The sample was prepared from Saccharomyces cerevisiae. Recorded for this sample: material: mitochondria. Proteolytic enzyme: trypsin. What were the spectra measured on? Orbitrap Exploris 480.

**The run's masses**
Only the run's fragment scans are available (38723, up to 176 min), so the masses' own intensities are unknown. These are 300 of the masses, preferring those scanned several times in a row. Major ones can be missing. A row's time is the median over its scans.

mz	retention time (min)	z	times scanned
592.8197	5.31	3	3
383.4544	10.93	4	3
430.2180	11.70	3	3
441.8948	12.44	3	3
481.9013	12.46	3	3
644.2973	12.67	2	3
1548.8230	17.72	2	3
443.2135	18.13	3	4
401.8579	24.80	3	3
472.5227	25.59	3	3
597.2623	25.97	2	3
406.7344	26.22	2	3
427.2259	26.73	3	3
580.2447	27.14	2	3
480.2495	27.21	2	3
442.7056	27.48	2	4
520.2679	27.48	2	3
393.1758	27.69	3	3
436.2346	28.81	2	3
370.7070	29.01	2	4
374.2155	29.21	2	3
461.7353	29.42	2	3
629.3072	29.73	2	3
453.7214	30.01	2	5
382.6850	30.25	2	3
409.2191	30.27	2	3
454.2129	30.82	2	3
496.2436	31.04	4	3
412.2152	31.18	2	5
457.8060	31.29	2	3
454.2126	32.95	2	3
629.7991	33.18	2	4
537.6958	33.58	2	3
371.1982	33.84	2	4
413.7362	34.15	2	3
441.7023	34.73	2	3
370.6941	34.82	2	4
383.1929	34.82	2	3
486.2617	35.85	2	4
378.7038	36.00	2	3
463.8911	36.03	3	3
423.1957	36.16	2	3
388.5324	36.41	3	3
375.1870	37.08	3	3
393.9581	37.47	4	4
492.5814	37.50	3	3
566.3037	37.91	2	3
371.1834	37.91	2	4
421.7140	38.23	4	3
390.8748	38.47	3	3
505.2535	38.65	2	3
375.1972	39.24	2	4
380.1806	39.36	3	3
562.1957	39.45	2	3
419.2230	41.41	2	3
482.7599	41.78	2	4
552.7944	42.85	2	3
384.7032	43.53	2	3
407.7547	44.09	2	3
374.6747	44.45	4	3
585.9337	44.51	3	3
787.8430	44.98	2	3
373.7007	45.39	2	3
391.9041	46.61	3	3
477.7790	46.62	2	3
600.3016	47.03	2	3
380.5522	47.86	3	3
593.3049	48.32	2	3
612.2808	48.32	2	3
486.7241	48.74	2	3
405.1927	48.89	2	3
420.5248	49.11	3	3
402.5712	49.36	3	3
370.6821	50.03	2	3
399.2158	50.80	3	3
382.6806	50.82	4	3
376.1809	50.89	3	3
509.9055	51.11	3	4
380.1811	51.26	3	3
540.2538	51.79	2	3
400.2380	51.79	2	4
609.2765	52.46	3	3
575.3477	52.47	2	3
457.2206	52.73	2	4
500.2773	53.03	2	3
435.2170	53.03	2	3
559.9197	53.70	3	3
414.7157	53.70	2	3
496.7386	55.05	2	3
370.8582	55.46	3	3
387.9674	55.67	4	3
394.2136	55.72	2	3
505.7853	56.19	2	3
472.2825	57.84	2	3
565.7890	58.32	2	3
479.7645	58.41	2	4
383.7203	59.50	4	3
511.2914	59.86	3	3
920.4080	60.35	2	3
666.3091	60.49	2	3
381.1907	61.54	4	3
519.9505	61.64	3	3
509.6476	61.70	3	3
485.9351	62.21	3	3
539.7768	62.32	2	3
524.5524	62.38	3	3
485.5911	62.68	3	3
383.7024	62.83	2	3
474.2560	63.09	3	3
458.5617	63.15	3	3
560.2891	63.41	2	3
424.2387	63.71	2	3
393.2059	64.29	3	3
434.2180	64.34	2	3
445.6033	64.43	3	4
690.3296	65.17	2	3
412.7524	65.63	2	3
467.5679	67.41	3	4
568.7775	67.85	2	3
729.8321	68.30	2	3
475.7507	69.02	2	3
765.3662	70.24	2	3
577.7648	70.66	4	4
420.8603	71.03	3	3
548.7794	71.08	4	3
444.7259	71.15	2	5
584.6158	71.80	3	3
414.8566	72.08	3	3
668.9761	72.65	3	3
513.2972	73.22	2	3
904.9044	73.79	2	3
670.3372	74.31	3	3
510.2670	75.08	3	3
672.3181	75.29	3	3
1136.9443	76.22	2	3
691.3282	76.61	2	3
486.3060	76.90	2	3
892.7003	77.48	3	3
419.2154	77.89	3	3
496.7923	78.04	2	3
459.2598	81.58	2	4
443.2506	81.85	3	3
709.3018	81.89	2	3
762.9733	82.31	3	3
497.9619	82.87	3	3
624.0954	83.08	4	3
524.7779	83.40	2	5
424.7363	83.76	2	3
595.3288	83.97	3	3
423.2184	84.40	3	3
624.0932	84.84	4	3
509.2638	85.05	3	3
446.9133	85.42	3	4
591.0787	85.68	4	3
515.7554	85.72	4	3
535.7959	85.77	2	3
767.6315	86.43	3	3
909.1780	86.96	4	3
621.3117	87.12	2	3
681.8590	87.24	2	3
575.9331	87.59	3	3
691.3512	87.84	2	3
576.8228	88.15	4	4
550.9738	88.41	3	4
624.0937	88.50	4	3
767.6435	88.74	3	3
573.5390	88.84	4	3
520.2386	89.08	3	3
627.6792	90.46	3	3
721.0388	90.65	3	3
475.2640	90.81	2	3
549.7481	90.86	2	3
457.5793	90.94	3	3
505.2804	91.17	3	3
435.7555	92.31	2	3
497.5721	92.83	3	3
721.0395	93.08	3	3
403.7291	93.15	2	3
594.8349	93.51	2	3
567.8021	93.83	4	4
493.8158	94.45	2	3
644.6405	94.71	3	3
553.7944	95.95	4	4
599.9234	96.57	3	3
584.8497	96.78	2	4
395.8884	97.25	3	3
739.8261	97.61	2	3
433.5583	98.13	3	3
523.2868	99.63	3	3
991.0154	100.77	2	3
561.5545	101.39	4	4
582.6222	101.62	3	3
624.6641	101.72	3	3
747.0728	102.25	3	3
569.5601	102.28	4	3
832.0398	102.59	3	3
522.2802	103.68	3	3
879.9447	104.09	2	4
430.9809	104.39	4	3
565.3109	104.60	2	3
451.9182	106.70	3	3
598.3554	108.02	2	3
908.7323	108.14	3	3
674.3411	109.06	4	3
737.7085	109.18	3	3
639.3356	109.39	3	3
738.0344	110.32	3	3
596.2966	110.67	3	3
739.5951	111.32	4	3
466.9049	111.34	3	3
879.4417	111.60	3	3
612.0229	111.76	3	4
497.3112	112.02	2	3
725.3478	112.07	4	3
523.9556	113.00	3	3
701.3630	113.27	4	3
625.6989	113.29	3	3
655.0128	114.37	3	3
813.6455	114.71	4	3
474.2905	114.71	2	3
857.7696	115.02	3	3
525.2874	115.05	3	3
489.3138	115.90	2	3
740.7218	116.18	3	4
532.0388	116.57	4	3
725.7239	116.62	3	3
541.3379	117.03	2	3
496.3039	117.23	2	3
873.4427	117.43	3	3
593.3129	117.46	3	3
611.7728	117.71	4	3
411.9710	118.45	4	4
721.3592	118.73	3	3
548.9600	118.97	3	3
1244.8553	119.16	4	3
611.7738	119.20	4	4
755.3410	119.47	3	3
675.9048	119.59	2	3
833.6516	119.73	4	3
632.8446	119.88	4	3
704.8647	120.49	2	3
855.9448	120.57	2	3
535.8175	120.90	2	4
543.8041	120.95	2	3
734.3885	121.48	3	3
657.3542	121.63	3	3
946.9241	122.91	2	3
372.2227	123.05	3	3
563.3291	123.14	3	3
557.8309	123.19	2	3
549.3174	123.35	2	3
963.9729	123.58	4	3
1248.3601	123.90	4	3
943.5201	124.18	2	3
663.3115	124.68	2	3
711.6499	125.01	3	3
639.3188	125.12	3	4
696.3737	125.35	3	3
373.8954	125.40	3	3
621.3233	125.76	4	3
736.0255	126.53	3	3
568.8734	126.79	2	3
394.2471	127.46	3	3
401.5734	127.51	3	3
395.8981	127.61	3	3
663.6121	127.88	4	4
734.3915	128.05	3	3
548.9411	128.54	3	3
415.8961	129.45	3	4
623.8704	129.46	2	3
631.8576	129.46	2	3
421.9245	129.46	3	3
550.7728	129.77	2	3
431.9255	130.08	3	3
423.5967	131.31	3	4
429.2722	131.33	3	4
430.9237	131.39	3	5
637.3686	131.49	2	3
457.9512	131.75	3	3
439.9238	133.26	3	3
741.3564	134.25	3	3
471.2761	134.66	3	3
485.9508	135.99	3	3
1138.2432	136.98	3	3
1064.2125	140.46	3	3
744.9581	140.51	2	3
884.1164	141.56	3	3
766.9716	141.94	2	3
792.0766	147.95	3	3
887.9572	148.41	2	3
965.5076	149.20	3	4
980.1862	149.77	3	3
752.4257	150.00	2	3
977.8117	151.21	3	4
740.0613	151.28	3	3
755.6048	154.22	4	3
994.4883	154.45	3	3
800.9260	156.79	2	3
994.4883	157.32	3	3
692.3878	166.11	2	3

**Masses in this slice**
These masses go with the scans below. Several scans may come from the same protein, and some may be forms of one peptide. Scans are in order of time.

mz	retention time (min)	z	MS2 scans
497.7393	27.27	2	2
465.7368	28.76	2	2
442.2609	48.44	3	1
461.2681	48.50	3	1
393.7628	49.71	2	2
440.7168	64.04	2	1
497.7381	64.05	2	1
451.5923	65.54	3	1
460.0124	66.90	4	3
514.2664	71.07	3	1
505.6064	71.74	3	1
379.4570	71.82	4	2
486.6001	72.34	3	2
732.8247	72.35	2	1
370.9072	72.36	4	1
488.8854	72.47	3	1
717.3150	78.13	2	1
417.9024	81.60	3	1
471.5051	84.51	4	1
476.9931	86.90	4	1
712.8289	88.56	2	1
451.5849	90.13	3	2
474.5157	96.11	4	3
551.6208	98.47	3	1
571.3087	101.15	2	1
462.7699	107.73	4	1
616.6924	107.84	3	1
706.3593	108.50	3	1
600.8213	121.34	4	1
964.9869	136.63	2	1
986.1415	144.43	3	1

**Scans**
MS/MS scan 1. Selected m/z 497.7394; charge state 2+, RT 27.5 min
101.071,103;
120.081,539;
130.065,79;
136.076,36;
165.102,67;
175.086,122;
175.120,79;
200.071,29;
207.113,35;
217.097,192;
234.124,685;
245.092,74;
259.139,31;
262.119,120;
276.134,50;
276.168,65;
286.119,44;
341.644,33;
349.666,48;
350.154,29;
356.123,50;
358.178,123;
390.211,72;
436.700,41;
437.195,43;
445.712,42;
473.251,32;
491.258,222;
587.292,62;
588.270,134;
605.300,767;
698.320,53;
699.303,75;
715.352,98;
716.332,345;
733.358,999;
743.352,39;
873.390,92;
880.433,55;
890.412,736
Peak identities: [(175.120, "y1 +R"), (276.168, "y2 +T"), (390.211, "y3 +N"), (491.258, "y4 +T"), (605.300, "y5 +N"), (733.358, "y6 +Q"), (880.433, "y7 +F"), (262.119, "b2 +NF"), (259.139, "y2-17"), (473.251, "y4-18"), (587.292, "y5-18"), (588.270, "y5-17"), (715.352, "y6-18"), (716.332, "y6-17"), (358.178, "y6-18(2+)"), (245.092, "b2-17"), (234.124, "a2"), (276.134, "int(FQ)"), (101.071, "imm Q"), (120.081, "imm F")]
Putative peptide: NFQNTNTR
Confidence in the match: high, 99%
Not ruled out: none close

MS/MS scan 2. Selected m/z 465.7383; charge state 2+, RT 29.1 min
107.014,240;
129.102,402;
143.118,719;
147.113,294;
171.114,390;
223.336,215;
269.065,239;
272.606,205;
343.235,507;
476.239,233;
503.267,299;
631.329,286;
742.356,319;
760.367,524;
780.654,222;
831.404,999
Peak identities: [(147.113, "y1 +K"), (343.235, "y3 +PV"), (503.267, "y4 +C(+57.02)"), (631.329, "y5 +Q"), (760.367, "y6 +E"), (831.404, "y7 +A"), (171.114, "b2 +VA"), (129.102, "y1-18"), (742.356, "y6-18"), (143.118, "a2")]
Putative peptide: VAEQC(+57.02)PVK
Confidence in the match: high, 99%
Not ruled out: none close

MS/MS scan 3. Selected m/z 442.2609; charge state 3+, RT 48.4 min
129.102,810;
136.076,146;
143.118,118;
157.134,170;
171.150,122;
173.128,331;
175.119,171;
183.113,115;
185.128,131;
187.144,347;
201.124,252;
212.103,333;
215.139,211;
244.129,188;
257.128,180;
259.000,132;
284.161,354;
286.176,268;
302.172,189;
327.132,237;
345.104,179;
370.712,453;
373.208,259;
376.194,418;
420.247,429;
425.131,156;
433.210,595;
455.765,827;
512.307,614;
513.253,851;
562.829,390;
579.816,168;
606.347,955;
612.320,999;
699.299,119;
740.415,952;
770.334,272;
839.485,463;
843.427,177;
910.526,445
Peak identities: [(175.119, "y1 +R"), (376.194, "y4 +GGS"), (513.253, "y5 +H"), (257.128, "y5(2+)"), (612.320, "y6 +V"), (740.415, "y7 +K"), (370.712, "y7(2+)"), (839.485, "y8 +V"), (420.247, "y8(2+)"), (910.526, "y9 +A"), (455.765, "y9(2+)"), (512.307, "y10(2+) +L"), (562.829, "y11(2+) +T"), (606.347, "y12(2+) +S"), (201.124, "b2 +IS"), (302.172, "b3 +T"), (183.113, "b2-18"), (284.161, "b3-18"), (173.128, "a2"), (157.134, "int(LA-28)"), (185.128, "int(LA)"), (187.144, "int(TL-28)"), (215.139, "int(TL)"), (286.176, "int(TLA)"), (373.208, "int(STLA)")]
Putative peptide: ISTLAVKVHGGSR
Confidence in the match: high, 99%
Not ruled out: none close

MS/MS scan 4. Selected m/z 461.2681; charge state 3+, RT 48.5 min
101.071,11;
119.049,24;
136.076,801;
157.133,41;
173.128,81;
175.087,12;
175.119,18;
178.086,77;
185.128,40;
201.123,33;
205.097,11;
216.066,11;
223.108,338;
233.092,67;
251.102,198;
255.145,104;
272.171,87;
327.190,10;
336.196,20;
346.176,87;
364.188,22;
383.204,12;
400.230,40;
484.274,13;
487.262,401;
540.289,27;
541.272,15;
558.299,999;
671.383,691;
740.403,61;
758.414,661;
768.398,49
Peak identities: none
Putative peptide: none found

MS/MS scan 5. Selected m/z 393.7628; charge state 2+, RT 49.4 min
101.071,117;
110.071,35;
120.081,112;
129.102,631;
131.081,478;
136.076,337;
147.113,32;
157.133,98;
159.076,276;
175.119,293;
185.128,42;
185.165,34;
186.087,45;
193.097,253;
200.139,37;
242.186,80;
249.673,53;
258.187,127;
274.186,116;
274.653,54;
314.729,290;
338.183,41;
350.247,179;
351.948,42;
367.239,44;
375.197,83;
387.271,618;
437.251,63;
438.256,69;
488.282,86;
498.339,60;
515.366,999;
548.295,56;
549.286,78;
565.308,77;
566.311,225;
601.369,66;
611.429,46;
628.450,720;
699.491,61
Peak identities: [(175.119, "y1 +R"), (274.186, "y2 +V"), (387.271, "y3 +L"), (515.366, "y4 +K"), (258.187, "y4(2+)"), (628.450, "y5 +L"), (314.729, "y5(2+)"), (699.491, "y6 +A"), (350.247, "y6(2+)"), (159.076, "b2 +SA"), (498.339, "y4-17"), (249.673, "y4-17(2+)"), (611.429, "y5-17"), (131.081, "a2"), (157.133, "int(AL-28)"), (185.128, "int(AL)"), (242.186, "int(LK)")]
Putative peptide: SALKLVR
Confidence in the match: high, 99%
Not ruled out: none close

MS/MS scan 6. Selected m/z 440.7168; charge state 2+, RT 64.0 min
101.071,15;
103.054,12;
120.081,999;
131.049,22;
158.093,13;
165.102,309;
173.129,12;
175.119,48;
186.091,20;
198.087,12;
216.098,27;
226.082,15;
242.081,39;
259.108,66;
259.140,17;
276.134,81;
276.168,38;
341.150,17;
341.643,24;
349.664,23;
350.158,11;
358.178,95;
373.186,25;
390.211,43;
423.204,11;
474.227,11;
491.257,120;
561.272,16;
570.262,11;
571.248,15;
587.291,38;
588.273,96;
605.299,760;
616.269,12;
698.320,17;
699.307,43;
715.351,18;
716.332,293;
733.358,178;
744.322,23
Compared with scan 1, the neutral mass is about 114.05 Da lighter. Recurring here: that scan's y1, y2, y3, y4, y5 and y6.
Peak identities: [(175.119, "y1 +R"), (276.168, "y2 +T"), (390.211, "y3 +N"), (491.257, "y4 +T"), (605.299, "y5 +N"), (733.358, "y6 +Q"), (276.134, "b2 +FQ"), (158.093, "y1-17"), (259.140, "y2-17"), (373.186, "y3-17"), (474.227, "y4-17"), (587.291, "y5-18"), (588.273, "y5-17"), (715.351, "y6-18"), (716.332, "y6-17"), (358.178, "y6-18(2+)"), (259.108, "b2-17"), (198.087, "int(NT-18)"), (216.098, "int(NT)"), (101.071, "imm Q"), (120.081, "imm F")]
Putative peptide: FQNTNTR
Confidence in the match: high, 99%
Not ruled out: none close

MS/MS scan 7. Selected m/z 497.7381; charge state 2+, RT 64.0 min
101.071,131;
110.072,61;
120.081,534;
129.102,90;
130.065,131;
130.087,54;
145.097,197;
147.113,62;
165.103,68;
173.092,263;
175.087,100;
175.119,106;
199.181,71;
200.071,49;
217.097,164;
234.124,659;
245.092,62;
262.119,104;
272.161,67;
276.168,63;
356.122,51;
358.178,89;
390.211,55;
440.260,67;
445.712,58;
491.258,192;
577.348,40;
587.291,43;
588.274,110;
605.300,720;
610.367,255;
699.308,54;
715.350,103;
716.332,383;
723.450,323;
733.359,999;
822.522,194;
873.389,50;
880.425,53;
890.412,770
Same precursor as scan 1, but 37 min later. Shared peaks include scan 1's b2, y1, y2, y3, y4, y5, y6 and y7.
Peak identities: [(175.119, "y1 +R"), (276.168, "y2 +T"), (390.211, "y3 +N"), (491.258, "y4 +T"), (605.300, "y5 +N"), (733.359, "y6 +Q"), (880.425, "y7 +F"), (262.119, "b2 +NF"), (587.291, "y5-18"), (588.274, "y5-17"), (715.350, "y6-18"), (716.332, "y6-17"), (358.178, "y6-18(2+)"), (245.092, "b2-17"), (234.124, "a2"), (101.071, "imm Q"), (120.081, "imm F")]
Putative peptide: NFQNTNTR
Confidence in the match: high, 99%
Not ruled out: none close

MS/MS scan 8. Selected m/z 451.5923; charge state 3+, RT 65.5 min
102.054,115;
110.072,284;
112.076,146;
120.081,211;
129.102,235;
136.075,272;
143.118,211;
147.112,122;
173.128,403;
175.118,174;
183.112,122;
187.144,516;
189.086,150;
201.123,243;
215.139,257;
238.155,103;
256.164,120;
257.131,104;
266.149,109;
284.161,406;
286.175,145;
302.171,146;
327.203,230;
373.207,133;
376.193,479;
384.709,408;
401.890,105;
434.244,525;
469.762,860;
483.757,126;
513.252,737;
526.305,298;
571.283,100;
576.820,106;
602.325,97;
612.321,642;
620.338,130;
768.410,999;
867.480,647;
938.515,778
Relative to scan 3, the neutral mass is about 27.99 Da heavier. Shared peaks include scan 3's b2, b3, y1, y4, y5, y5(2+) and y6. Moved by the same mass, divided by the ion's charge: scan 3's y7 to 768.410, y7(2+) to 384.709, y8 to 867.480, y8(2+) to 434.244, y9 to 938.515.
Peak identities: [(175.118, "y1 +R"), (376.193, "y4 +GGS"), (513.252, "y5 +H"), (257.131, "y5(2+)"), (612.321, "y6 +V"), (768.410, "y7 +K(+27.99)"), (384.709, "y7(2+)"), (867.480, "y8 +V"), (434.244, "y8(2+)"), (938.515, "y9 +A"), (469.762, "y9(2+)"), (526.305, "y10(2+) +L"), (620.338, "y12(2+) +ST"), (201.123, "b2 +IS"), (302.171, "b3 +T"), (183.112, "b2-18"), (284.161, "b3-18"), (173.128, "a2"), (187.144, "int(TL-28)"), (189.086, "int(ST)"), (215.139, "int(TL)"), (256.164, "int(VK(+27.99))"), (286.175, "int(TLA)"), (327.203, "int(AVK(+27.99))"), (373.207, "int(STLA)"), (110.072, "imm H")]
Putative peptide: ISTLAVK(+27.99)VHGGSR
Confidence in the match: fairly high, 90%
Not ruled out: none close

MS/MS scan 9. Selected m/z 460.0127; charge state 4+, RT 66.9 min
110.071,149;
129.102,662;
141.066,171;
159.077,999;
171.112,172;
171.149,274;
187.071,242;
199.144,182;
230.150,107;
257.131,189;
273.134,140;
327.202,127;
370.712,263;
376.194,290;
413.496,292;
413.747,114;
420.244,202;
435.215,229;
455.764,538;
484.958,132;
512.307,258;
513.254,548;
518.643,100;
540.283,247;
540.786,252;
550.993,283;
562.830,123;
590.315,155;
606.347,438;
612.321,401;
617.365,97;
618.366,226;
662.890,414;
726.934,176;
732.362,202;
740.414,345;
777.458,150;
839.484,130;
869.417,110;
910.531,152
Compared with scan 3, this peptide measures about 512.26 Da heavier. Shared peaks include scan 3's y7(2+), y8, y8(2+), y9, y9(2+), y10(2+), y11(2+) and y12(2+).
Peak identities: [(376.194, "y4"), (513.254, "y5 +H"), (257.131, "y5(2+)"), (612.321, "y6 +V"), (740.414, "y7 +K"), (370.712, "y7(2+)"), (839.484, "y8 +V"), (420.244, "y8(2+)"), (910.531, "y9 +A"), (455.764, "y9(2+)"), (512.307, "y10(2+) +L"), (562.830, "y11(2+) +T"), (606.347, "y12(2+) +S"), (726.934, "y14(2+) +KI"), (484.958, "y14(3+)"), (777.458, "y15(2+) +T"), (518.643, "y15(3+)"), (550.993, "y16(3+) +P"), (413.496, "y16(4+)"), (187.071, "b2 +DA"), (662.890, "b13(2+)"), (159.077, "a2"), (171.112, "int(AV)"), (230.150, "int(TK)"), (327.202, "int(PTK)"), (110.071, "imm H"), (413.747, "y16(4+) iso1")]
Putative peptide: DAPTKISTLAVKVHGGSR
Confidence in the match: high, 99%
Not ruled out: none close

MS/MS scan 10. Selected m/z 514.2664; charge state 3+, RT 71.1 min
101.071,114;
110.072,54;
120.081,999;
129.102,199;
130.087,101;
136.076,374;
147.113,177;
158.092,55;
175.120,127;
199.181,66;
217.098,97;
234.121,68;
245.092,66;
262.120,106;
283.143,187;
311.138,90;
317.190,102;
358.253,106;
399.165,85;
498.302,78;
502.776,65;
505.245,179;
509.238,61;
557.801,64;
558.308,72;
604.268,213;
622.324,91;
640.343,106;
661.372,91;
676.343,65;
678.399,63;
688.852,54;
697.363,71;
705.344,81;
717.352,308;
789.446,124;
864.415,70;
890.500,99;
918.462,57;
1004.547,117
Peak identities: [(147.113, "y1 +K"), (789.446, "y7"), (890.500, "y8 +T"), (1004.547, "y9 +N"), (502.776, "y9(2+)"), (640.343, "y11(2+) +FQ"), (697.363, "y12(2+) +N"), (262.120, "b2 +FN"), (129.102, "y1-18"), (130.087, "y1-17"), (557.801, "y10-18(2+)"), (245.092, "b2-17"), (688.852, "b12-18(2+)"), (234.121, "a2"), (101.071, "imm Q"), (120.081, "imm F")]
Putative peptide: FNFQNTNTRSALK
Confidence in the match: high, 99%
Not ruled out: none close

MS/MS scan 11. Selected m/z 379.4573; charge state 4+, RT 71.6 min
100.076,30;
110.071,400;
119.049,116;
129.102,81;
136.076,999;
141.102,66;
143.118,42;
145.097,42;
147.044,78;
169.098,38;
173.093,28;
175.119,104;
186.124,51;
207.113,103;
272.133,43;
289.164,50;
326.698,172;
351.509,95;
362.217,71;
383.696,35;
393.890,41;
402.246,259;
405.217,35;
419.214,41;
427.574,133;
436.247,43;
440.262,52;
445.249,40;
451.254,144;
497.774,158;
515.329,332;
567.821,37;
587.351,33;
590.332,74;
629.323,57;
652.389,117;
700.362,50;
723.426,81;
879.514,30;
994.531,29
Peak identities: [(175.119, "y1 +R"), (289.164, "y2 +N"), (402.246, "y3 +L"), (515.329, "y4 +L"), (652.389, "y5 +H"), (326.698, "y5(2+)"), (723.426, "y6 +A"), (362.217, "y6(2+)"), (879.514, "y8 +GV"), (440.262, "y8(2+)"), (994.531, "y9 +D"), (497.774, "y9(2+)"), (590.332, "y10(2+) +K(+57.02)"), (393.890, "y10(3+)"), (427.574, "y11(3+) +T"), (451.254, "y12(3+) +A"), (272.133, "y2-17"), (207.113, "a2"), (145.097, "int(AT-28)"), (173.093, "int(AT)"), (110.071, "imm H"), (136.076, "imm Y")]
Putative peptide: YATK(+57.02)DGVAHLLNR
Confidence in the match: fairly high, 85%
Not ruled out: none close

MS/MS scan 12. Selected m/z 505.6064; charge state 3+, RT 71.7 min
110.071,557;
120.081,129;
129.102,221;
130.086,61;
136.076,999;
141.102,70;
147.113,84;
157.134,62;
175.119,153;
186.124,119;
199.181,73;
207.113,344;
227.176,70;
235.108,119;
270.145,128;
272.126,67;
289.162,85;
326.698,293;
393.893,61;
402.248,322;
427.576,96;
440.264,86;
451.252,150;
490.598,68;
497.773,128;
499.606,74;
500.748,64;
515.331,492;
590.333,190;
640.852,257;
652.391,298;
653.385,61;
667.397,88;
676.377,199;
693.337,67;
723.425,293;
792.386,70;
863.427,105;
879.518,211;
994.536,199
Same neutral mass as scan 11, in a different charge state and at about the same time. The peaks in common include scan 11's y8, y8(2+), y9, y9(2+), y10(2+), y10(3+), y11(3+) and y12(3+).
Peak identities: [(175.119, "y1 +R"), (289.162, "y2 +N"), (402.248, "y3 +L"), (515.331, "y4 +L"), (652.391, "y5 +H"), (326.698, "y5(2+)"), (723.425, "y6 +A"), (879.518, "y8 +GV"), (440.264, "y8(2+)"), (994.536, "y9 +D"), (497.773, "y9(2+)"), (590.333, "y10(2+) +K(+57.02)"), (393.893, "y10(3+)"), (640.852, "y11(2+) +T"), (427.576, "y11(3+)"), (676.377, "y12(2+) +A"), (451.252, "y12(3+)"), (235.108, "b2 +YA"), (792.386, "b7"), (863.427, "b8 +A"), (500.748, "b9(2+) +H"), (207.113, "a2"), (499.606, "p-18(3+)"), (199.181, "int(LL-28)"), (227.176, "int(LL)"), (272.126, "int(DGV)"), (110.071, "imm H"), (136.076, "imm Y")]
Putative peptide: YATK(+57.02)DGVAHLLNR
Confidence in the match: fairly high, 90%
Not ruled out: none close

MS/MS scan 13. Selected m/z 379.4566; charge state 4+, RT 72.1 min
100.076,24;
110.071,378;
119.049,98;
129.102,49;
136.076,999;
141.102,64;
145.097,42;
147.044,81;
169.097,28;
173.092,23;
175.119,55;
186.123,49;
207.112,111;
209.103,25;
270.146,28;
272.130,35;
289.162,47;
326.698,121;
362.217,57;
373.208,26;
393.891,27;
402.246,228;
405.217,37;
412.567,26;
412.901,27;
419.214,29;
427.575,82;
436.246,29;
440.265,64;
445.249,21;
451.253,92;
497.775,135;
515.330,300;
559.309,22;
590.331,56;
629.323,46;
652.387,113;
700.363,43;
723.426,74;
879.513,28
Same neutral mass as scan 12, in a different charge state and at about the same time. Shared peaks include scan 12's y6, y8, y8(2+), y9(2+), y10(2+), y10(3+), y11(3+) and y12(3+).
Peak identities: [(175.119, "y1 +R"), (289.162, "y2 +N"), (402.246, "y3 +L"), (515.330, "y4 +L"), (652.387, "y5 +H"), (326.698, "y5(2+)"), (723.426, "y6 +A"), (362.217, "y6(2+)"), (879.513, "y8 +GV"), (440.265, "y8(2+)"), (497.775, "y9(2+) +D"), (590.331, "y10(2+) +K(+57.02)"), (393.891, "y10(3+)"), (427.575, "y11(3+) +T"), (451.253, "y12(3+) +A"), (207.112, "a2"), (145.097, "int(AT-28)"), (173.092, "int(AT)"), (209.103, "int(AH)"), (110.071, "imm H"), (136.076, "imm Y")]
Putative peptide: YATK(+57.02)DGVAHLLNR
Confidence in the match: fairly high, 85%
Not ruled out: none close

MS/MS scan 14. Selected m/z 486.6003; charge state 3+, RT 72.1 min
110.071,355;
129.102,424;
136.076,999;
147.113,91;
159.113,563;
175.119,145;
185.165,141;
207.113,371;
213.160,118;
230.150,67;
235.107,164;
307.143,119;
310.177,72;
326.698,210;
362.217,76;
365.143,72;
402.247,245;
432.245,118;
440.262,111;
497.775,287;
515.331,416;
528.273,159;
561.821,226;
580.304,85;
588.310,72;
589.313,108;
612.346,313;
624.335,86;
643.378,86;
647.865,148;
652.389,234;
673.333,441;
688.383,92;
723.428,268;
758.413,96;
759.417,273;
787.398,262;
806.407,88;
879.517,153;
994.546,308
Relative to scan 13, this peptide measures about 57.02 Da lighter. The peaks in common include scan 13's y4, y5, y5(2+), y6, y6(2+), y8, y8(2+) and y9(2+). Shifted by that mass, divided by the ion's charge: that scan's y10(2+) to 561.821, y12(3+) to 432.245.
Peak identities: [(175.119, "y1 +R"), (402.247, "y3 +LN"), (515.331, "y4 +L"), (652.389, "y5 +H"), (326.698, "y5(2+)"), (723.428, "y6 +A"), (362.217, "y6(2+)"), (879.517, "y8 +GV"), (440.262, "y8(2+)"), (994.546, "y9 +D"), (497.775, "y9(2+)"), (561.821, "y10(2+) +K"), (612.346, "y11(2+) +T"), (647.865, "y12(2+) +A"), (432.245, "y12(3+)"), (235.107, "b2 +YA"), (806.407, "b8"), (207.113, "a2"), (230.150, "int(TK)"), (110.071, "imm H"), (136.076, "imm Y")]
Putative peptide: YATKDGVAHLLNR
Confidence in the match: high, 99%
Not ruled out: none close

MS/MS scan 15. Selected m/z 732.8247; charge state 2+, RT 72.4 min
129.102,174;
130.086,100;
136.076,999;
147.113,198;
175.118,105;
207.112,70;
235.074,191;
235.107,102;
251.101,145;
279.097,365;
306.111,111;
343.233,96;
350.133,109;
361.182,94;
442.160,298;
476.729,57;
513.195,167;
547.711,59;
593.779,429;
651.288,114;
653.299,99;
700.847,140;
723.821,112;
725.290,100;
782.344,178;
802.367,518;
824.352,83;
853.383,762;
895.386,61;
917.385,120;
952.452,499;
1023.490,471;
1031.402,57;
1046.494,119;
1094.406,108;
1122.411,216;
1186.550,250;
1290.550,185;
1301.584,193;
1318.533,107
Peak identities: [(147.113, "y1 +K"), (343.233, "y3 +PV"), (782.344, "y6 +E(+21.98)QC(+57.02)"), (853.383, "y7 +A"), (952.452, "y8 +V"), (476.729, "y8(2+)"), (1023.490, "y9 +A"), (1186.550, "y10 +Y"), (593.779, "y10(2+)"), (1301.584, "y11 +D"), (651.288, "y11(2+)"), (279.097, "b2 +YD"), (442.160, "b3 +Y"), (513.195, "b4 +A"), (1122.411, "b9"), (1318.533, "b11 +PV"), (129.102, "y1-18"), (130.086, "y1-17"), (251.101, "a2"), (723.821, "p-18(2+)"), (207.112, "int(YA-28)"), (235.107, "int(YA)"), (350.133, "int(DYA)"), (136.076, "imm Y")]
Putative peptide: YDYAVAEQC(+57.02)PVK, carrying a sodium ion in place of a proton (+21.982 Da) at an undetermined site
Confidence in the match: fairly high, 90%
Not ruled out: none close

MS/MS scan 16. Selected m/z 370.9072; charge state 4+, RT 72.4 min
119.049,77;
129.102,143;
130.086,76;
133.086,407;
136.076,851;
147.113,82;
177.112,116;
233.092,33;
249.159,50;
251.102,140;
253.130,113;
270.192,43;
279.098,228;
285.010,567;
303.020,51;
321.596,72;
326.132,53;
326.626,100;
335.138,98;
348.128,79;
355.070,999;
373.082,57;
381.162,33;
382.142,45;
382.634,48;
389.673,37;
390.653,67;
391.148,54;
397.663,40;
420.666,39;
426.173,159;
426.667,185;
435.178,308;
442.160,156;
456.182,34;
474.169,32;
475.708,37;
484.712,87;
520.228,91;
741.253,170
Peak identities: [(147.113, "y1 +K"), (435.178, "y7(2+)"), (484.712, "y8(2+) +V"), (520.228, "y9(2+) +A"), (279.098, "b2 +YD"), (442.160, "b3 +Y"), (129.102, "y1-18"), (130.086, "y1-17"), (390.653, "y6-18(2+)"), (391.148, "y6-17(2+)"), (426.173, "y7-18(2+)"), (426.667, "y7-17(2+)"), (475.708, "y8-18(2+)"), (251.102, "a2"), (136.076, "imm Y")]
Putative peptide: YDYAVAEQC(+57.02)PVK with a calcium ion in place of two protons (+37.947 Da); the site is not settled
Confidence in the match: low, 40%
Not ruled out: none close

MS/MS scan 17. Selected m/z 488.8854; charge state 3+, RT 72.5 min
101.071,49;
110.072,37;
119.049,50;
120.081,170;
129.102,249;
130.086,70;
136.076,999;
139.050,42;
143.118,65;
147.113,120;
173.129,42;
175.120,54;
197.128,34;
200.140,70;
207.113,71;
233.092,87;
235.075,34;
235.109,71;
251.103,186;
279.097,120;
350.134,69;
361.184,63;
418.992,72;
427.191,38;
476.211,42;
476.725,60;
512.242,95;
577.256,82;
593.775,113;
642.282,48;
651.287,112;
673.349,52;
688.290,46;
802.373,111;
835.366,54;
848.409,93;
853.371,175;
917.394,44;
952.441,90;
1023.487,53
Same neutral mass as scan 15, at another charge and at about the same time. Recurring here: that scan's b2, y1, y7, y8, y8(2+), y9, y10(2+) and y11(2+).
Peak identities: [(147.113, "y1 +K"), (853.371, "y7"), (427.191, "y7(2+)"), (952.441, "y8 +V"), (476.725, "y8(2+)"), (1023.487, "y9 +A"), (512.242, "y9(2+)"), (593.775, "y10(2+) +Y"), (651.287, "y11(2+) +D"), (279.097, "b2 +YD"), (129.102, "y1-18"), (130.086, "y1-17"), (835.366, "y7-18"), (642.282, "y11-18(2+)"), (251.103, "a2"), (197.128, "int(PV)"), (350.134, "int(DYA)"), (101.071, "imm Q"), (136.076, "imm Y")]
Putative peptide: YDYAVAEQC(+57.02)PVK + a sodium ion in place of a proton (+21.982 Da) (site open)
Confidence in the match: fairly high, 90%
Not ruled out: none close

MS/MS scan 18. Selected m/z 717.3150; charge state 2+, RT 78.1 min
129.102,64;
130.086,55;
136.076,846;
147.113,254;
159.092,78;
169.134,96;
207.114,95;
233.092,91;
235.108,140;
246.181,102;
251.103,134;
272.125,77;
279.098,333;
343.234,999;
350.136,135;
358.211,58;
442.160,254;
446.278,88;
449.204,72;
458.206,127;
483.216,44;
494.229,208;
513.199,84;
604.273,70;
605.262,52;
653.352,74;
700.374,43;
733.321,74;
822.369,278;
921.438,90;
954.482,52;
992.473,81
Against scan 17, this peptide measures about 31.02 Da lighter. Recurring here: that scan's b2 and y1. Shifted by that mass: scan 17's y7 to 822.369, y8 to 921.438, y9 to 992.473.
Peak identities: [(147.113, "y1 +K"), (246.181, "y2 +V"), (343.234, "y3 +P"), (494.229, "y4 +C(+47.98)"), (822.369, "y7 +AEQ"), (921.438, "y8 +V"), (992.473, "y9 +A"), (279.098, "b2 +YD"), (442.160, "b3 +Y"), (513.199, "b4 +A"), (129.102, "y1-18"), (130.086, "y1-17"), (605.262, "y5-17"), (733.321, "y6-18"), (251.103, "a2"), (207.114, "int(YA-28)"), (235.108, "int(YA)"), (350.136, "int(DYA)"), (449.204, "int(DYAV)"), (136.076, "imm Y")]
Putative peptide: YDYAVAEQC(+47.98)PVK
Confidence in the match: fairly high, 90%
Not ruled out: none close

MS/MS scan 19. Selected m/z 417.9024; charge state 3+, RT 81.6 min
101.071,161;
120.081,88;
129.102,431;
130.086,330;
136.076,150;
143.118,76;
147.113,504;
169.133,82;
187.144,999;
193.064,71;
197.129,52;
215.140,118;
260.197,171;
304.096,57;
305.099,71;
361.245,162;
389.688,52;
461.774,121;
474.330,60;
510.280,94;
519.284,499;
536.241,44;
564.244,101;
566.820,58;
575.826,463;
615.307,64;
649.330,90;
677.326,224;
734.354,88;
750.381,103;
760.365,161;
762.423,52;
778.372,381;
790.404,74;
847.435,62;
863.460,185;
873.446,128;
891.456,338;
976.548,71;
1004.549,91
Peak identities: [(147.113, "y1 +K"), (260.197, "y2 +L"), (361.245, "y3 +T"), (474.330, "y4 +I"), (461.774, "y7(2+) +REY"), (519.284, "y8(2+) +D"), (575.826, "y9(2+) +L"), (215.140, "b2 +TL"), (615.307, "b5 +DRE"), (778.372, "b6 +Y"), (389.688, "b6(2+)"), (891.456, "b7 +I"), (129.102, "y1-18"), (130.086, "y1-17"), (510.280, "y8-18(2+)"), (566.820, "y9-18(2+)"), (197.129, "b2-18"), (760.365, "b6-18"), (873.446, "b7-18"), (187.144, "a2"), (750.381, "a6"), (863.460, "a7"), (564.244, "int(DREY)"), (136.076, "imm Y")]
Putative peptide: TLDREYITLK
Confidence in the match: high, 99%
Not ruled out: none close

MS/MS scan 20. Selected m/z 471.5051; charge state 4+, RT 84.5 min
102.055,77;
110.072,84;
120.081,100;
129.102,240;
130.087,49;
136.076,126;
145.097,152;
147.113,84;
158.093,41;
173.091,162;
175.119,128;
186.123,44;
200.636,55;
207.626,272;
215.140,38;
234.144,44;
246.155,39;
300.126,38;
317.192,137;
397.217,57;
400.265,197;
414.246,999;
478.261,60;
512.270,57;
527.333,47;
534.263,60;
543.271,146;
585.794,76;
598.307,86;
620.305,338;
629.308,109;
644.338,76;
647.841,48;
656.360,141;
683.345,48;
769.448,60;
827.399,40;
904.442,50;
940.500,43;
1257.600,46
Peak identities: [(175.119, "y1 +R"), (246.155, "y2 +A"), (317.192, "y3 +A"), (414.246, "y4 +P"), (207.626, "y4(2+)"), (527.333, "y5 +L"), (173.091, "b2 +TA"), (827.399, "b7"), (940.500, "b8 +L"), (585.794, "b10(2+) +TE"), (1257.600, "b11 +S"), (629.308, "b11(2+)"), (158.093, "y1-17"), (397.217, "y4-17"), (512.270, "b9-18(2+)"), (620.305, "b11-18(2+)"), (145.097, "a2"), (215.140, "int(LT)"), (102.055, "imm E"), (110.072, "imm H"), (120.081, "imm F")]
Putative peptide: TAFKPH(+15.99)ELTESVLPAAR
Confidence in the match: low, 45%
Not ruled out: TAFKP(+15.99)HELTESVLPAAR (very low, 25%)

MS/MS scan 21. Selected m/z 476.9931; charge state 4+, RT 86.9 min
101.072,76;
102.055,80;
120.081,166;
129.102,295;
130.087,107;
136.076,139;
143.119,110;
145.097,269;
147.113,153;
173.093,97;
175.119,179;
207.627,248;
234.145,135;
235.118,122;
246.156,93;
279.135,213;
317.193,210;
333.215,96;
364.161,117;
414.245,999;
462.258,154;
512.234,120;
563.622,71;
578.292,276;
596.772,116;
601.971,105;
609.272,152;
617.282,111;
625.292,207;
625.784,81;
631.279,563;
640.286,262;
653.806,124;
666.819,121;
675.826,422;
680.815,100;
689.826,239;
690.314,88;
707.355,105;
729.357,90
Peak identities: [(175.119, "y1 +R"), (246.156, "y2 +A"), (317.193, "y3 +A"), (414.245, "y4 +P"), (207.627, "y4(2+)"), (729.357, "y13(2+)"), (578.292, "y15(3+) +FK"), (601.971, "y16(3+) +A"), (173.093, "b2 +TA"), (596.772, "b10(2+)"), (640.286, "b11(2+) +S"), (689.826, "b12(2+) +V"), (631.279, "b11-18(2+)"), (680.815, "b12-18(2+)"), (145.097, "a2"), (235.118, "int(PH)"), (102.055, "imm E"), (120.081, "imm F")]
Putative peptide: TAFKPHELTESVLPAAR plus a calcium ion in place of two protons (+37.947 Da), site not determined
Confidence in the match: fairly high, 90%
Not ruled out: none close

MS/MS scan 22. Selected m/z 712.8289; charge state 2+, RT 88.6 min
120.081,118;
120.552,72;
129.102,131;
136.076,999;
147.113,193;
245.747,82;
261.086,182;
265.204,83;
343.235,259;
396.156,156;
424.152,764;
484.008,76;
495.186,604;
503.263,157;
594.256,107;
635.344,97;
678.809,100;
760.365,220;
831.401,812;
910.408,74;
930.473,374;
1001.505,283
Against scan 2, the neutral mass is about 494.18 Da heavier. The peaks in common include scan 2's y1, y3, y4, y6 and y7.
Peak identities: [(147.113, "y1 +K"), (343.235, "y3 +PV"), (503.263, "y4 +C(+57.02)"), (760.365, "y6 +EQ"), (831.401, "y7 +A"), (930.473, "y8 +V"), (1001.505, "y9 +A"), (261.086, "b2 +YD(-18.01)"), (424.152, "b3 +Y"), (495.186, "b4 +A"), (594.256, "b5 +V"), (129.102, "y1-18"), (396.156, "a3"), (136.076, "imm Y")]
Putative peptide: YD(-18.01)YAVAEQC(+57.02)PVK
Confidence in the match: fairly high, 85%
Not ruled out: none close

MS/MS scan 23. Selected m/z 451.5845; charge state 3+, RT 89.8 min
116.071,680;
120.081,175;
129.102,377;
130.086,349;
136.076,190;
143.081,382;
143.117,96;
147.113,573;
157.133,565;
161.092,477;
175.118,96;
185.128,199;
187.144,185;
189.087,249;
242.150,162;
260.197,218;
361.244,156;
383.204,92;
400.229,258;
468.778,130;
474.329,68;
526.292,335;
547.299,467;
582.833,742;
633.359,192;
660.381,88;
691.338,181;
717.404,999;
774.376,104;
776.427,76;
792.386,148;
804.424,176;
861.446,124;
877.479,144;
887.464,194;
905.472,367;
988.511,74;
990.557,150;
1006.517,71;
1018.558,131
Relative to scan 19, the neutral mass is about 101.05 Da heavier. The peaks in common include scan 19's y1, y2, y3 and y4.
Peak identities: [(147.113, "y1 +K"), (260.197, "y2 +L"), (361.244, "y3 +T"), (474.329, "y4 +I"), (468.778, "y7(2+) +RE(+14.02)Y"), (526.292, "y8(2+) +D"), (582.833, "y9(2+) +L"), (633.359, "y10(2+) +T"), (189.087, "b2 +ST"), (129.102, "y1-18"), (130.086, "y1-17"), (161.092, "a2"), (136.076, "imm Y")]
Putative peptide: STLDRE(+14.02)YITLK
Confidence in the match: low, 55%
Not ruled out: STLDR(+14.02)EYITLK (very low, 30%)

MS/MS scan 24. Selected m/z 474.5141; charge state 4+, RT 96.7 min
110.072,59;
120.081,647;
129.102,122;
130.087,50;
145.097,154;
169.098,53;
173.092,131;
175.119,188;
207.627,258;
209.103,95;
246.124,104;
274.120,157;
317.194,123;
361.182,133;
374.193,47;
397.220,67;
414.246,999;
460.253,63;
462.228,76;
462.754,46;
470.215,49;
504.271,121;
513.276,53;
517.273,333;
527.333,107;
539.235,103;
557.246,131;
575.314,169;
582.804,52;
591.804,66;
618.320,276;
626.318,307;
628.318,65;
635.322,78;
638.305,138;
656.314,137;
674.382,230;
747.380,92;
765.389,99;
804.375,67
Peak identities: none
Putative peptide: unassigned

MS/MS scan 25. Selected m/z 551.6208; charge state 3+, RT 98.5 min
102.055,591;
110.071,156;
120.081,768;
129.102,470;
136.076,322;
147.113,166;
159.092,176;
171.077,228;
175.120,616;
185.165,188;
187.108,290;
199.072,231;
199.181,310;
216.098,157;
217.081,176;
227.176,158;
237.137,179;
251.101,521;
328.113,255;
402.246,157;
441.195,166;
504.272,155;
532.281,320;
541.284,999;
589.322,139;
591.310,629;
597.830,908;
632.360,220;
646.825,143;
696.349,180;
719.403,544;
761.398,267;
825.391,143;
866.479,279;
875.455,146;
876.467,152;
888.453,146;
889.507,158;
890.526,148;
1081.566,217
Peak identities: [(175.120, "y1 +R"), (504.272, "y4 +TLD"), (591.310, "y5 +S"), (719.403, "y6 +K"), (866.479, "y7 +F"), (1081.566, "y10 +GGT"), (541.284, "y10(2+)"), (597.830, "y11(2+) +L"), (217.081, "b2 +ES"), (532.281, "y10-18(2+)"), (589.322, "y11-17(2+)"), (199.072, "b2-18"), (328.113, "b3-18"), (441.195, "b4-18"), (102.055, "a1"), (199.181, "int(LL-28)"), (216.098, "int(GGT)"), (227.176, "int(LL)"), (120.081, "imm F")]
Putative peptide: ESELLGGTFKSTLDR
Confidence in the match: high, 99%
Not ruled out: none close

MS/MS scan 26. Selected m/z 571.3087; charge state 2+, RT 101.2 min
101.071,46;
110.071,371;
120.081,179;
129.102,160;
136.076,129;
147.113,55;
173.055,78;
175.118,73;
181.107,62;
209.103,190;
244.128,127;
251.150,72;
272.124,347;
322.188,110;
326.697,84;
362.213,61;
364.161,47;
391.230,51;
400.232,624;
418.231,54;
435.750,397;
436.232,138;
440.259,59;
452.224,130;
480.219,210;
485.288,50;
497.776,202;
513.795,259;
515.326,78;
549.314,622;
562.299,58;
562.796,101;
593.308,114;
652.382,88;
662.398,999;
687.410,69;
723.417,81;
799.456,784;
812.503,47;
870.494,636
Peak identities: [(322.188, "y2 +RF"), (436.232, "y3 +N"), (549.314, "y4 +L"), (662.398, "y5 +L"), (799.456, "y6 +H"), (400.232, "y6(2+)"), (870.494, "y7 +A"), (435.750, "y7(2+)"), (485.288, "y8(2+) +V"), (513.795, "y9(2+) +G"), (173.055, "b2 +DG"), (272.124, "b3 +V"), (480.219, "b5 +AH"), (593.308, "b6 +L"), (244.128, "a3"), (452.224, "a5"), (562.299, "p-18(2+)"), (562.796, "p-17(2+)"), (181.107, "int(AH-28)"), (209.103, "int(AH)"), (251.150, "int(HL)"), (110.071, "imm H"), (120.081, "imm F")]
Putative peptide: DGVAHLLNRF
Confidence in the match: high, 99%
Not ruled out: none close

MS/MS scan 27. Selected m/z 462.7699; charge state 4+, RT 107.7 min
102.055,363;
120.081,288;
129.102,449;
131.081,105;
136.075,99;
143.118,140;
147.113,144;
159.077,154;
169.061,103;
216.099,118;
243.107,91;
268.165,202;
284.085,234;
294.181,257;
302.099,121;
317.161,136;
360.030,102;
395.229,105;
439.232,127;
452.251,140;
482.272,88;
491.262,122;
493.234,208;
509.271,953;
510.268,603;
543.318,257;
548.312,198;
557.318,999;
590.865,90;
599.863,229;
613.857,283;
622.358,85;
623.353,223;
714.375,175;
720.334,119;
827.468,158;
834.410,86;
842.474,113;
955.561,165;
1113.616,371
Peak identities: [(147.113, "y1 +K"), (294.181, "y2 +F"), (395.229, "y3 +T"), (452.251, "y4 +G"), (509.271, "y5 +G"), (622.358, "y6 +L"), (159.077, "b2 +SA"), (1113.616, "b10"), (557.318, "b10(2+)"), (613.857, "b11(2+) +L"), (129.102, "y1-18"), (491.262, "y5-18"), (548.312, "b10-18(2+)"), (842.474, "b16-18(2+)"), (131.081, "a2"), (216.099, "int(GGT)"), (102.055, "imm E"), (120.081, "imm F")]
Putative peptide: SALKLVRESELLGGTFK
Confidence in the match: high, 99%
Not ruled out: none close

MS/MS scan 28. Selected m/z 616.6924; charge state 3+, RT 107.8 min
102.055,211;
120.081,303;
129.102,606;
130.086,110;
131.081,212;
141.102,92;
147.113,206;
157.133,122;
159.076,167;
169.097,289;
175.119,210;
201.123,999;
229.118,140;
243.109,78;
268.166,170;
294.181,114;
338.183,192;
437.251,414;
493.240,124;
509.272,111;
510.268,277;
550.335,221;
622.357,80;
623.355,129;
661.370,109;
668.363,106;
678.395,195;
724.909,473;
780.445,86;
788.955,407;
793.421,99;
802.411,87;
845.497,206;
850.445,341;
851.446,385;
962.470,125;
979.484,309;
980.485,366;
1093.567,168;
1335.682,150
Same neutral mass as scan 27, in a different charge state and at about the same time. Recurring here: that scan's b2, y1, y2, y5 and y6.
Peak identities: [(147.113, "y1 +K"), (294.181, "y2 +F"), (509.272, "y5 +GGT"), (622.357, "y6 +L"), (668.363, "y12(2+)"), (724.909, "y13(2+) +L"), (788.955, "y14(2+) +K"), (845.497, "y15(2+) +L"), (159.076, "b2 +SA"), (129.102, "y1-18"), (130.086, "y1-17"), (780.445, "y14-17(2+)"), (131.081, "a2"), (102.055, "imm E"), (120.081, "imm F")]
Putative peptide: SALKLVRESELLGGTFK
Confidence in the match: high, 99%
Not ruled out: none close

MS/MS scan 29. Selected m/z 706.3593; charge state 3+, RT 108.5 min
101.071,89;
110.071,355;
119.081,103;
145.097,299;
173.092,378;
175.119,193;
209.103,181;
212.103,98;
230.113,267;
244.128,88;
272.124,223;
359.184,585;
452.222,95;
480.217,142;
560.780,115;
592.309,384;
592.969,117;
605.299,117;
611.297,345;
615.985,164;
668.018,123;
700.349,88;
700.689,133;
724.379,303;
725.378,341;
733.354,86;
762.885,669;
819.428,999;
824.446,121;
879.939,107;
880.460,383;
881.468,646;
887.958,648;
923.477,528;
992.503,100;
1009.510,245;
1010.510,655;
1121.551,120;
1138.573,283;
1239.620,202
Relative to scan 26, the neutral mass is about 975.45 Da heavier. Shared peaks include that scan's b3 and b5. Moved by the same mass, divided by the ion's charge: scan 26's y6(2+) to 887.958 (y14(2+) here), y7(2+) to 923.477 (y15(2+) here).
Peak identities: [(175.119, "y1 +R"), (605.299, "y5"), (733.354, "y6 +Q"), (762.885, "y12(2+)"), (819.428, "y13(2+) +L"), (887.958, "y14(2+) +H"), (923.477, "y15(2+) +A"), (615.985, "y15(3+)"), (668.018, "y17(3+) +GV"), (272.124, "b3 +DGV"), (480.217, "b5 +AH"), (244.128, "a3"), (452.222, "a5"), (700.349, "p-18(3+)"), (700.689, "p-17(3+)"), (101.071, "imm Q"), (110.071, "imm H")]
Putative peptide: DGVAHLLNRFNFQNTNTR
Confidence in the match: fairly high, 90%
Not ruled out: none close

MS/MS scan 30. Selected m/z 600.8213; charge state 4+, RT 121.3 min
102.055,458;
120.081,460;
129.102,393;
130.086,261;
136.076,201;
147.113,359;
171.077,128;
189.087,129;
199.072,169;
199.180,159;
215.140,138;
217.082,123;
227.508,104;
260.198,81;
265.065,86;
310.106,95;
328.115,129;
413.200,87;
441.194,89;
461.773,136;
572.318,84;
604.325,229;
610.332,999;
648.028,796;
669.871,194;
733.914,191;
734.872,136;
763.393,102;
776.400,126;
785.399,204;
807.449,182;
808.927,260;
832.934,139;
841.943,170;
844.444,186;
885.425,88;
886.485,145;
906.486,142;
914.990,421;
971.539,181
Compared with scan 25, this peptide measures about 747.42 Da heavier. The peaks in common include that scan's b2. Shifted by that mass, divided by the ion's charge: scan 25's y10(2+) to 914.990 (y16(2+) here), y11(2+) to 971.539 (y17(2+) here).
Peak identities: [(147.113, "y1 +K"), (260.198, "y2 +L"), (461.773, "y7(2+)"), (669.871, "y11(2+)"), (733.914, "y12(2+) +K"), (807.449, "y13(2+) +F"), (572.318, "y14(3+) +T"), (886.485, "y15(2+) +G"), (914.990, "y16(2+) +G"), (610.332, "y16(3+)"), (971.539, "y17(2+) +L"), (648.028, "y17(3+)"), (217.082, "b2 +ES"), (129.102, "y1-18"), (130.086, "y1-17"), (906.486, "y16-17(2+)"), (199.072, "b2-18"), (328.115, "b3-18"), (441.194, "b4-18"), (808.927, "b15-18(2+)"), (102.055, "a1"), (189.087, "a2"), (215.140, "int(TL)"), (120.081, "imm F"), (136.076, "imm Y")]
Putative peptide: ESELLGGTFKSTLDREYITLK
Confidence in the match: high, 99%
Not ruled out: none close

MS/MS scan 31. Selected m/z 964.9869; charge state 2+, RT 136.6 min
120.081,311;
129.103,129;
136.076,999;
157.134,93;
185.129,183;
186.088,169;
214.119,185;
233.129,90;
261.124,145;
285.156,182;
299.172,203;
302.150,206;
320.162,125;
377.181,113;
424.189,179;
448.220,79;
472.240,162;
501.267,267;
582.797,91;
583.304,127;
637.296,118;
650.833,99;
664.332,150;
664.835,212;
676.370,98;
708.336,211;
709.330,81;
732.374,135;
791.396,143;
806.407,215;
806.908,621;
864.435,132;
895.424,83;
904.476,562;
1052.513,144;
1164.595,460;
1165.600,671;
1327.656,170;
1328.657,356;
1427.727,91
Peak identities: [(320.162, "b3 +ATF"), (676.370, "b6 +LKD"), (791.396, "b7 +D"), (904.476, "b8 +L"), (501.267, "b9(2+) +P"), (1164.595, "b10 +Y"), (582.797, "b10(2+)"), (1327.656, "b11 +Y"), (664.332, "b11(2+)"), (806.407, "b14(2+) +VNA"), (302.150, "b3-18"), (157.134, "int(AL-28)"), (185.129, "int(AL)"), (186.088, "int(NA)"), (214.119, "int(VN)"), (233.129, "int(PY-28)"), (261.124, "int(PY)"), (285.156, "int(VNA)"), (299.172, "int(NAL)"), (377.181, "int(YVN)"), (424.189, "int(PYY)"), (448.220, "int(YVNA)"), (472.240, "int(LKDD)"), (637.296, "int(PYYVN)"), (708.336, "int(PYYVNA)"), (120.081, "imm F"), (136.076, "imm Y"), (583.304, "b10(2+) iso1"), (664.835, "b11(2+) iso1")]
Putative peptide: ATFLKDDLPYYVNALAD
Confidence in the match: high, 99%
Not ruled out: none close

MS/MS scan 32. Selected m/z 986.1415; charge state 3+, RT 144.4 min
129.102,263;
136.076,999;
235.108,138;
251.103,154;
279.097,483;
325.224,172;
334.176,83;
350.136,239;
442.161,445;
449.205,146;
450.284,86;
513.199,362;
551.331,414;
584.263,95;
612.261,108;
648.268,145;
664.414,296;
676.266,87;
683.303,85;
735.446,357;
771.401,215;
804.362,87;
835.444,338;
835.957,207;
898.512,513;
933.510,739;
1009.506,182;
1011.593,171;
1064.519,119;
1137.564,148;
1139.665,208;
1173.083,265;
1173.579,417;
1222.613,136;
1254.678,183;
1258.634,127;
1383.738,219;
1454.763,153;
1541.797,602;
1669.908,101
Against scan 18, this peptide measures about 1522.79 Da heavier. The peaks in common include scan 18's b2, b3 and b4. Shifted by that mass: that scan's y1 to 1669.908 (y14 here).
Peak identities: [(450.284, "y3 +FRK"), (551.331, "y4 +T"), (664.414, "y5 +I"), (735.446, "y6 +A"), (898.512, "y7 +Y"), (1011.593, "y8 +L"), (1139.665, "y9 +Q"), (1254.678, "y10 +D"), (1383.738, "y11 +E"), (1454.763, "y12 +A"), (1541.797, "y13 +S"), (771.401, "y13(2+)"), (1669.908, "y14 +K"), (835.444, "y14(2+)"), (933.510, "y16(2+) +PV"), (1137.564, "y19(2+) +EQC(+47.98)"), (1173.083, "y20(2+) +A"), (1222.613, "y21(2+) +V"), (279.097, "b2 +YD"), (442.161, "b3 +Y"), (513.199, "b4 +A"), (612.261, "b5 +V"), (683.303, "b6 +A"), (129.102, "y1-18"), (1064.519, "y18-17(2+)"), (251.103, "a2"), (235.108, "int(YA)"), (325.224, "int(PVK)"), (334.176, "int(YAV)"), (350.136, "int(DYA)"), (449.205, "int(DYAV)"), (136.076, "imm Y"), (1173.579, "y20(2+) iso1")]
Putative peptide: YDYAVAEQC(+47.98)PVKSAEDQLYAITFRK
Confidence in the match: fairly high, 85%
Not ruled out: none close

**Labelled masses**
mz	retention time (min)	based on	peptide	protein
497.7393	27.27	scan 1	NFQNTNTR	QCR2
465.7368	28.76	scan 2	VAEQC(+57.02)PVK	QCR2
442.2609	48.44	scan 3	ISTLAVKVHGGSR	QCR2
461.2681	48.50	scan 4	not assigned	-
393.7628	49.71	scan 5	SALKLVR	QCR2
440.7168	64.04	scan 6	FQNTNTR	QCR2
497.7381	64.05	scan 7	NFQNTNTR	QCR2
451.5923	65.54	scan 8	ISTLAVK(+27.99)VHGGSR	QCR2
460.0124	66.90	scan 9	DAPTKISTLAVKVHGGSR	QCR2
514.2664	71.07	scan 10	FNFQNTNTRSALK	QCR2
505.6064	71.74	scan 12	YATK(+57.02)DGVAHLLNR	QCR2
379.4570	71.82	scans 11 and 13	YATK(+57.02)DGVAHLLNR	QCR2
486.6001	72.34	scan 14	YATKDGVAHLLNR	QCR2
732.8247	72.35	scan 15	YDYAVAEQC(+57.02)PVK with a sodium ion in place of a proton (+21.982 Da) (unlocalised)	QCR2
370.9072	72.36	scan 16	YDYAVAEQC(+57.02)PVK with a calcium ion in place of two protons (+37.947 Da); the site is not settled (only a guess)	QCR2, if the peptide is right
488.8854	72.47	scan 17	YDYAVAEQC(+57.02)PVK and a sodium ion in place of a proton (+21.982 Da), position not fixed by the fragments	QCR2
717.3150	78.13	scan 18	YDYAVAEQC(+47.98)PVK	QCR2
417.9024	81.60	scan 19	TLDREYITLK	QCR2
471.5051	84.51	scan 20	TAFKPH(+15.99)ELTESVLPAAR (only a guess)	QCR2, if the peptide is right
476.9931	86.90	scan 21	TAFKPHELTESVLPAAR, carrying a calcium ion in place of two protons (+37.947 Da) at an undetermined site	QCR2
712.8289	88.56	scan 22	YD(-18.01)YAVAEQC(+57.02)PVK	QCR2
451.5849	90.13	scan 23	STLDRE(+14.02)YITLK (site uncertain)	QCR2
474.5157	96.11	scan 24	not assigned	-
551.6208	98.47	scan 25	ESELLGGTFKSTLDR	QCR2
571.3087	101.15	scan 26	DGVAHLLNRF	QCR2
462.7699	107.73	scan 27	SALKLVRESELLGGTFK	QCR2
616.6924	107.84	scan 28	SALKLVRESELLGGTFK	QCR2
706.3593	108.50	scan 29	DGVAHLLNRFNFQNTNTR	QCR2
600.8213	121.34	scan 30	ESELLGGTFKSTLDREYITLK	QCR2
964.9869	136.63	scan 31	ATFLKDDLPYYVNALAD	QCR2
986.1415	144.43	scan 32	YDYAVAEQC(+47.98)PVKSAEDQLYAITFRK	QCR2

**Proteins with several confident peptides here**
- Scans 1, 2, 3, 5, 6, 7, 8, 9, 10, 11, 12, 13, 14, 15, 17, 18, 19, 21, 22, 23, 25, 26, 27, 28, 29, 30, 31 and 32: 19 peptides of Cytochrome b-c1 complex subunit 2, mitochondrial (QCR2, P07257). These scans cover residues 23-107 and 112-153 of its 368 residues. Scans 16 and 20 may belong here too.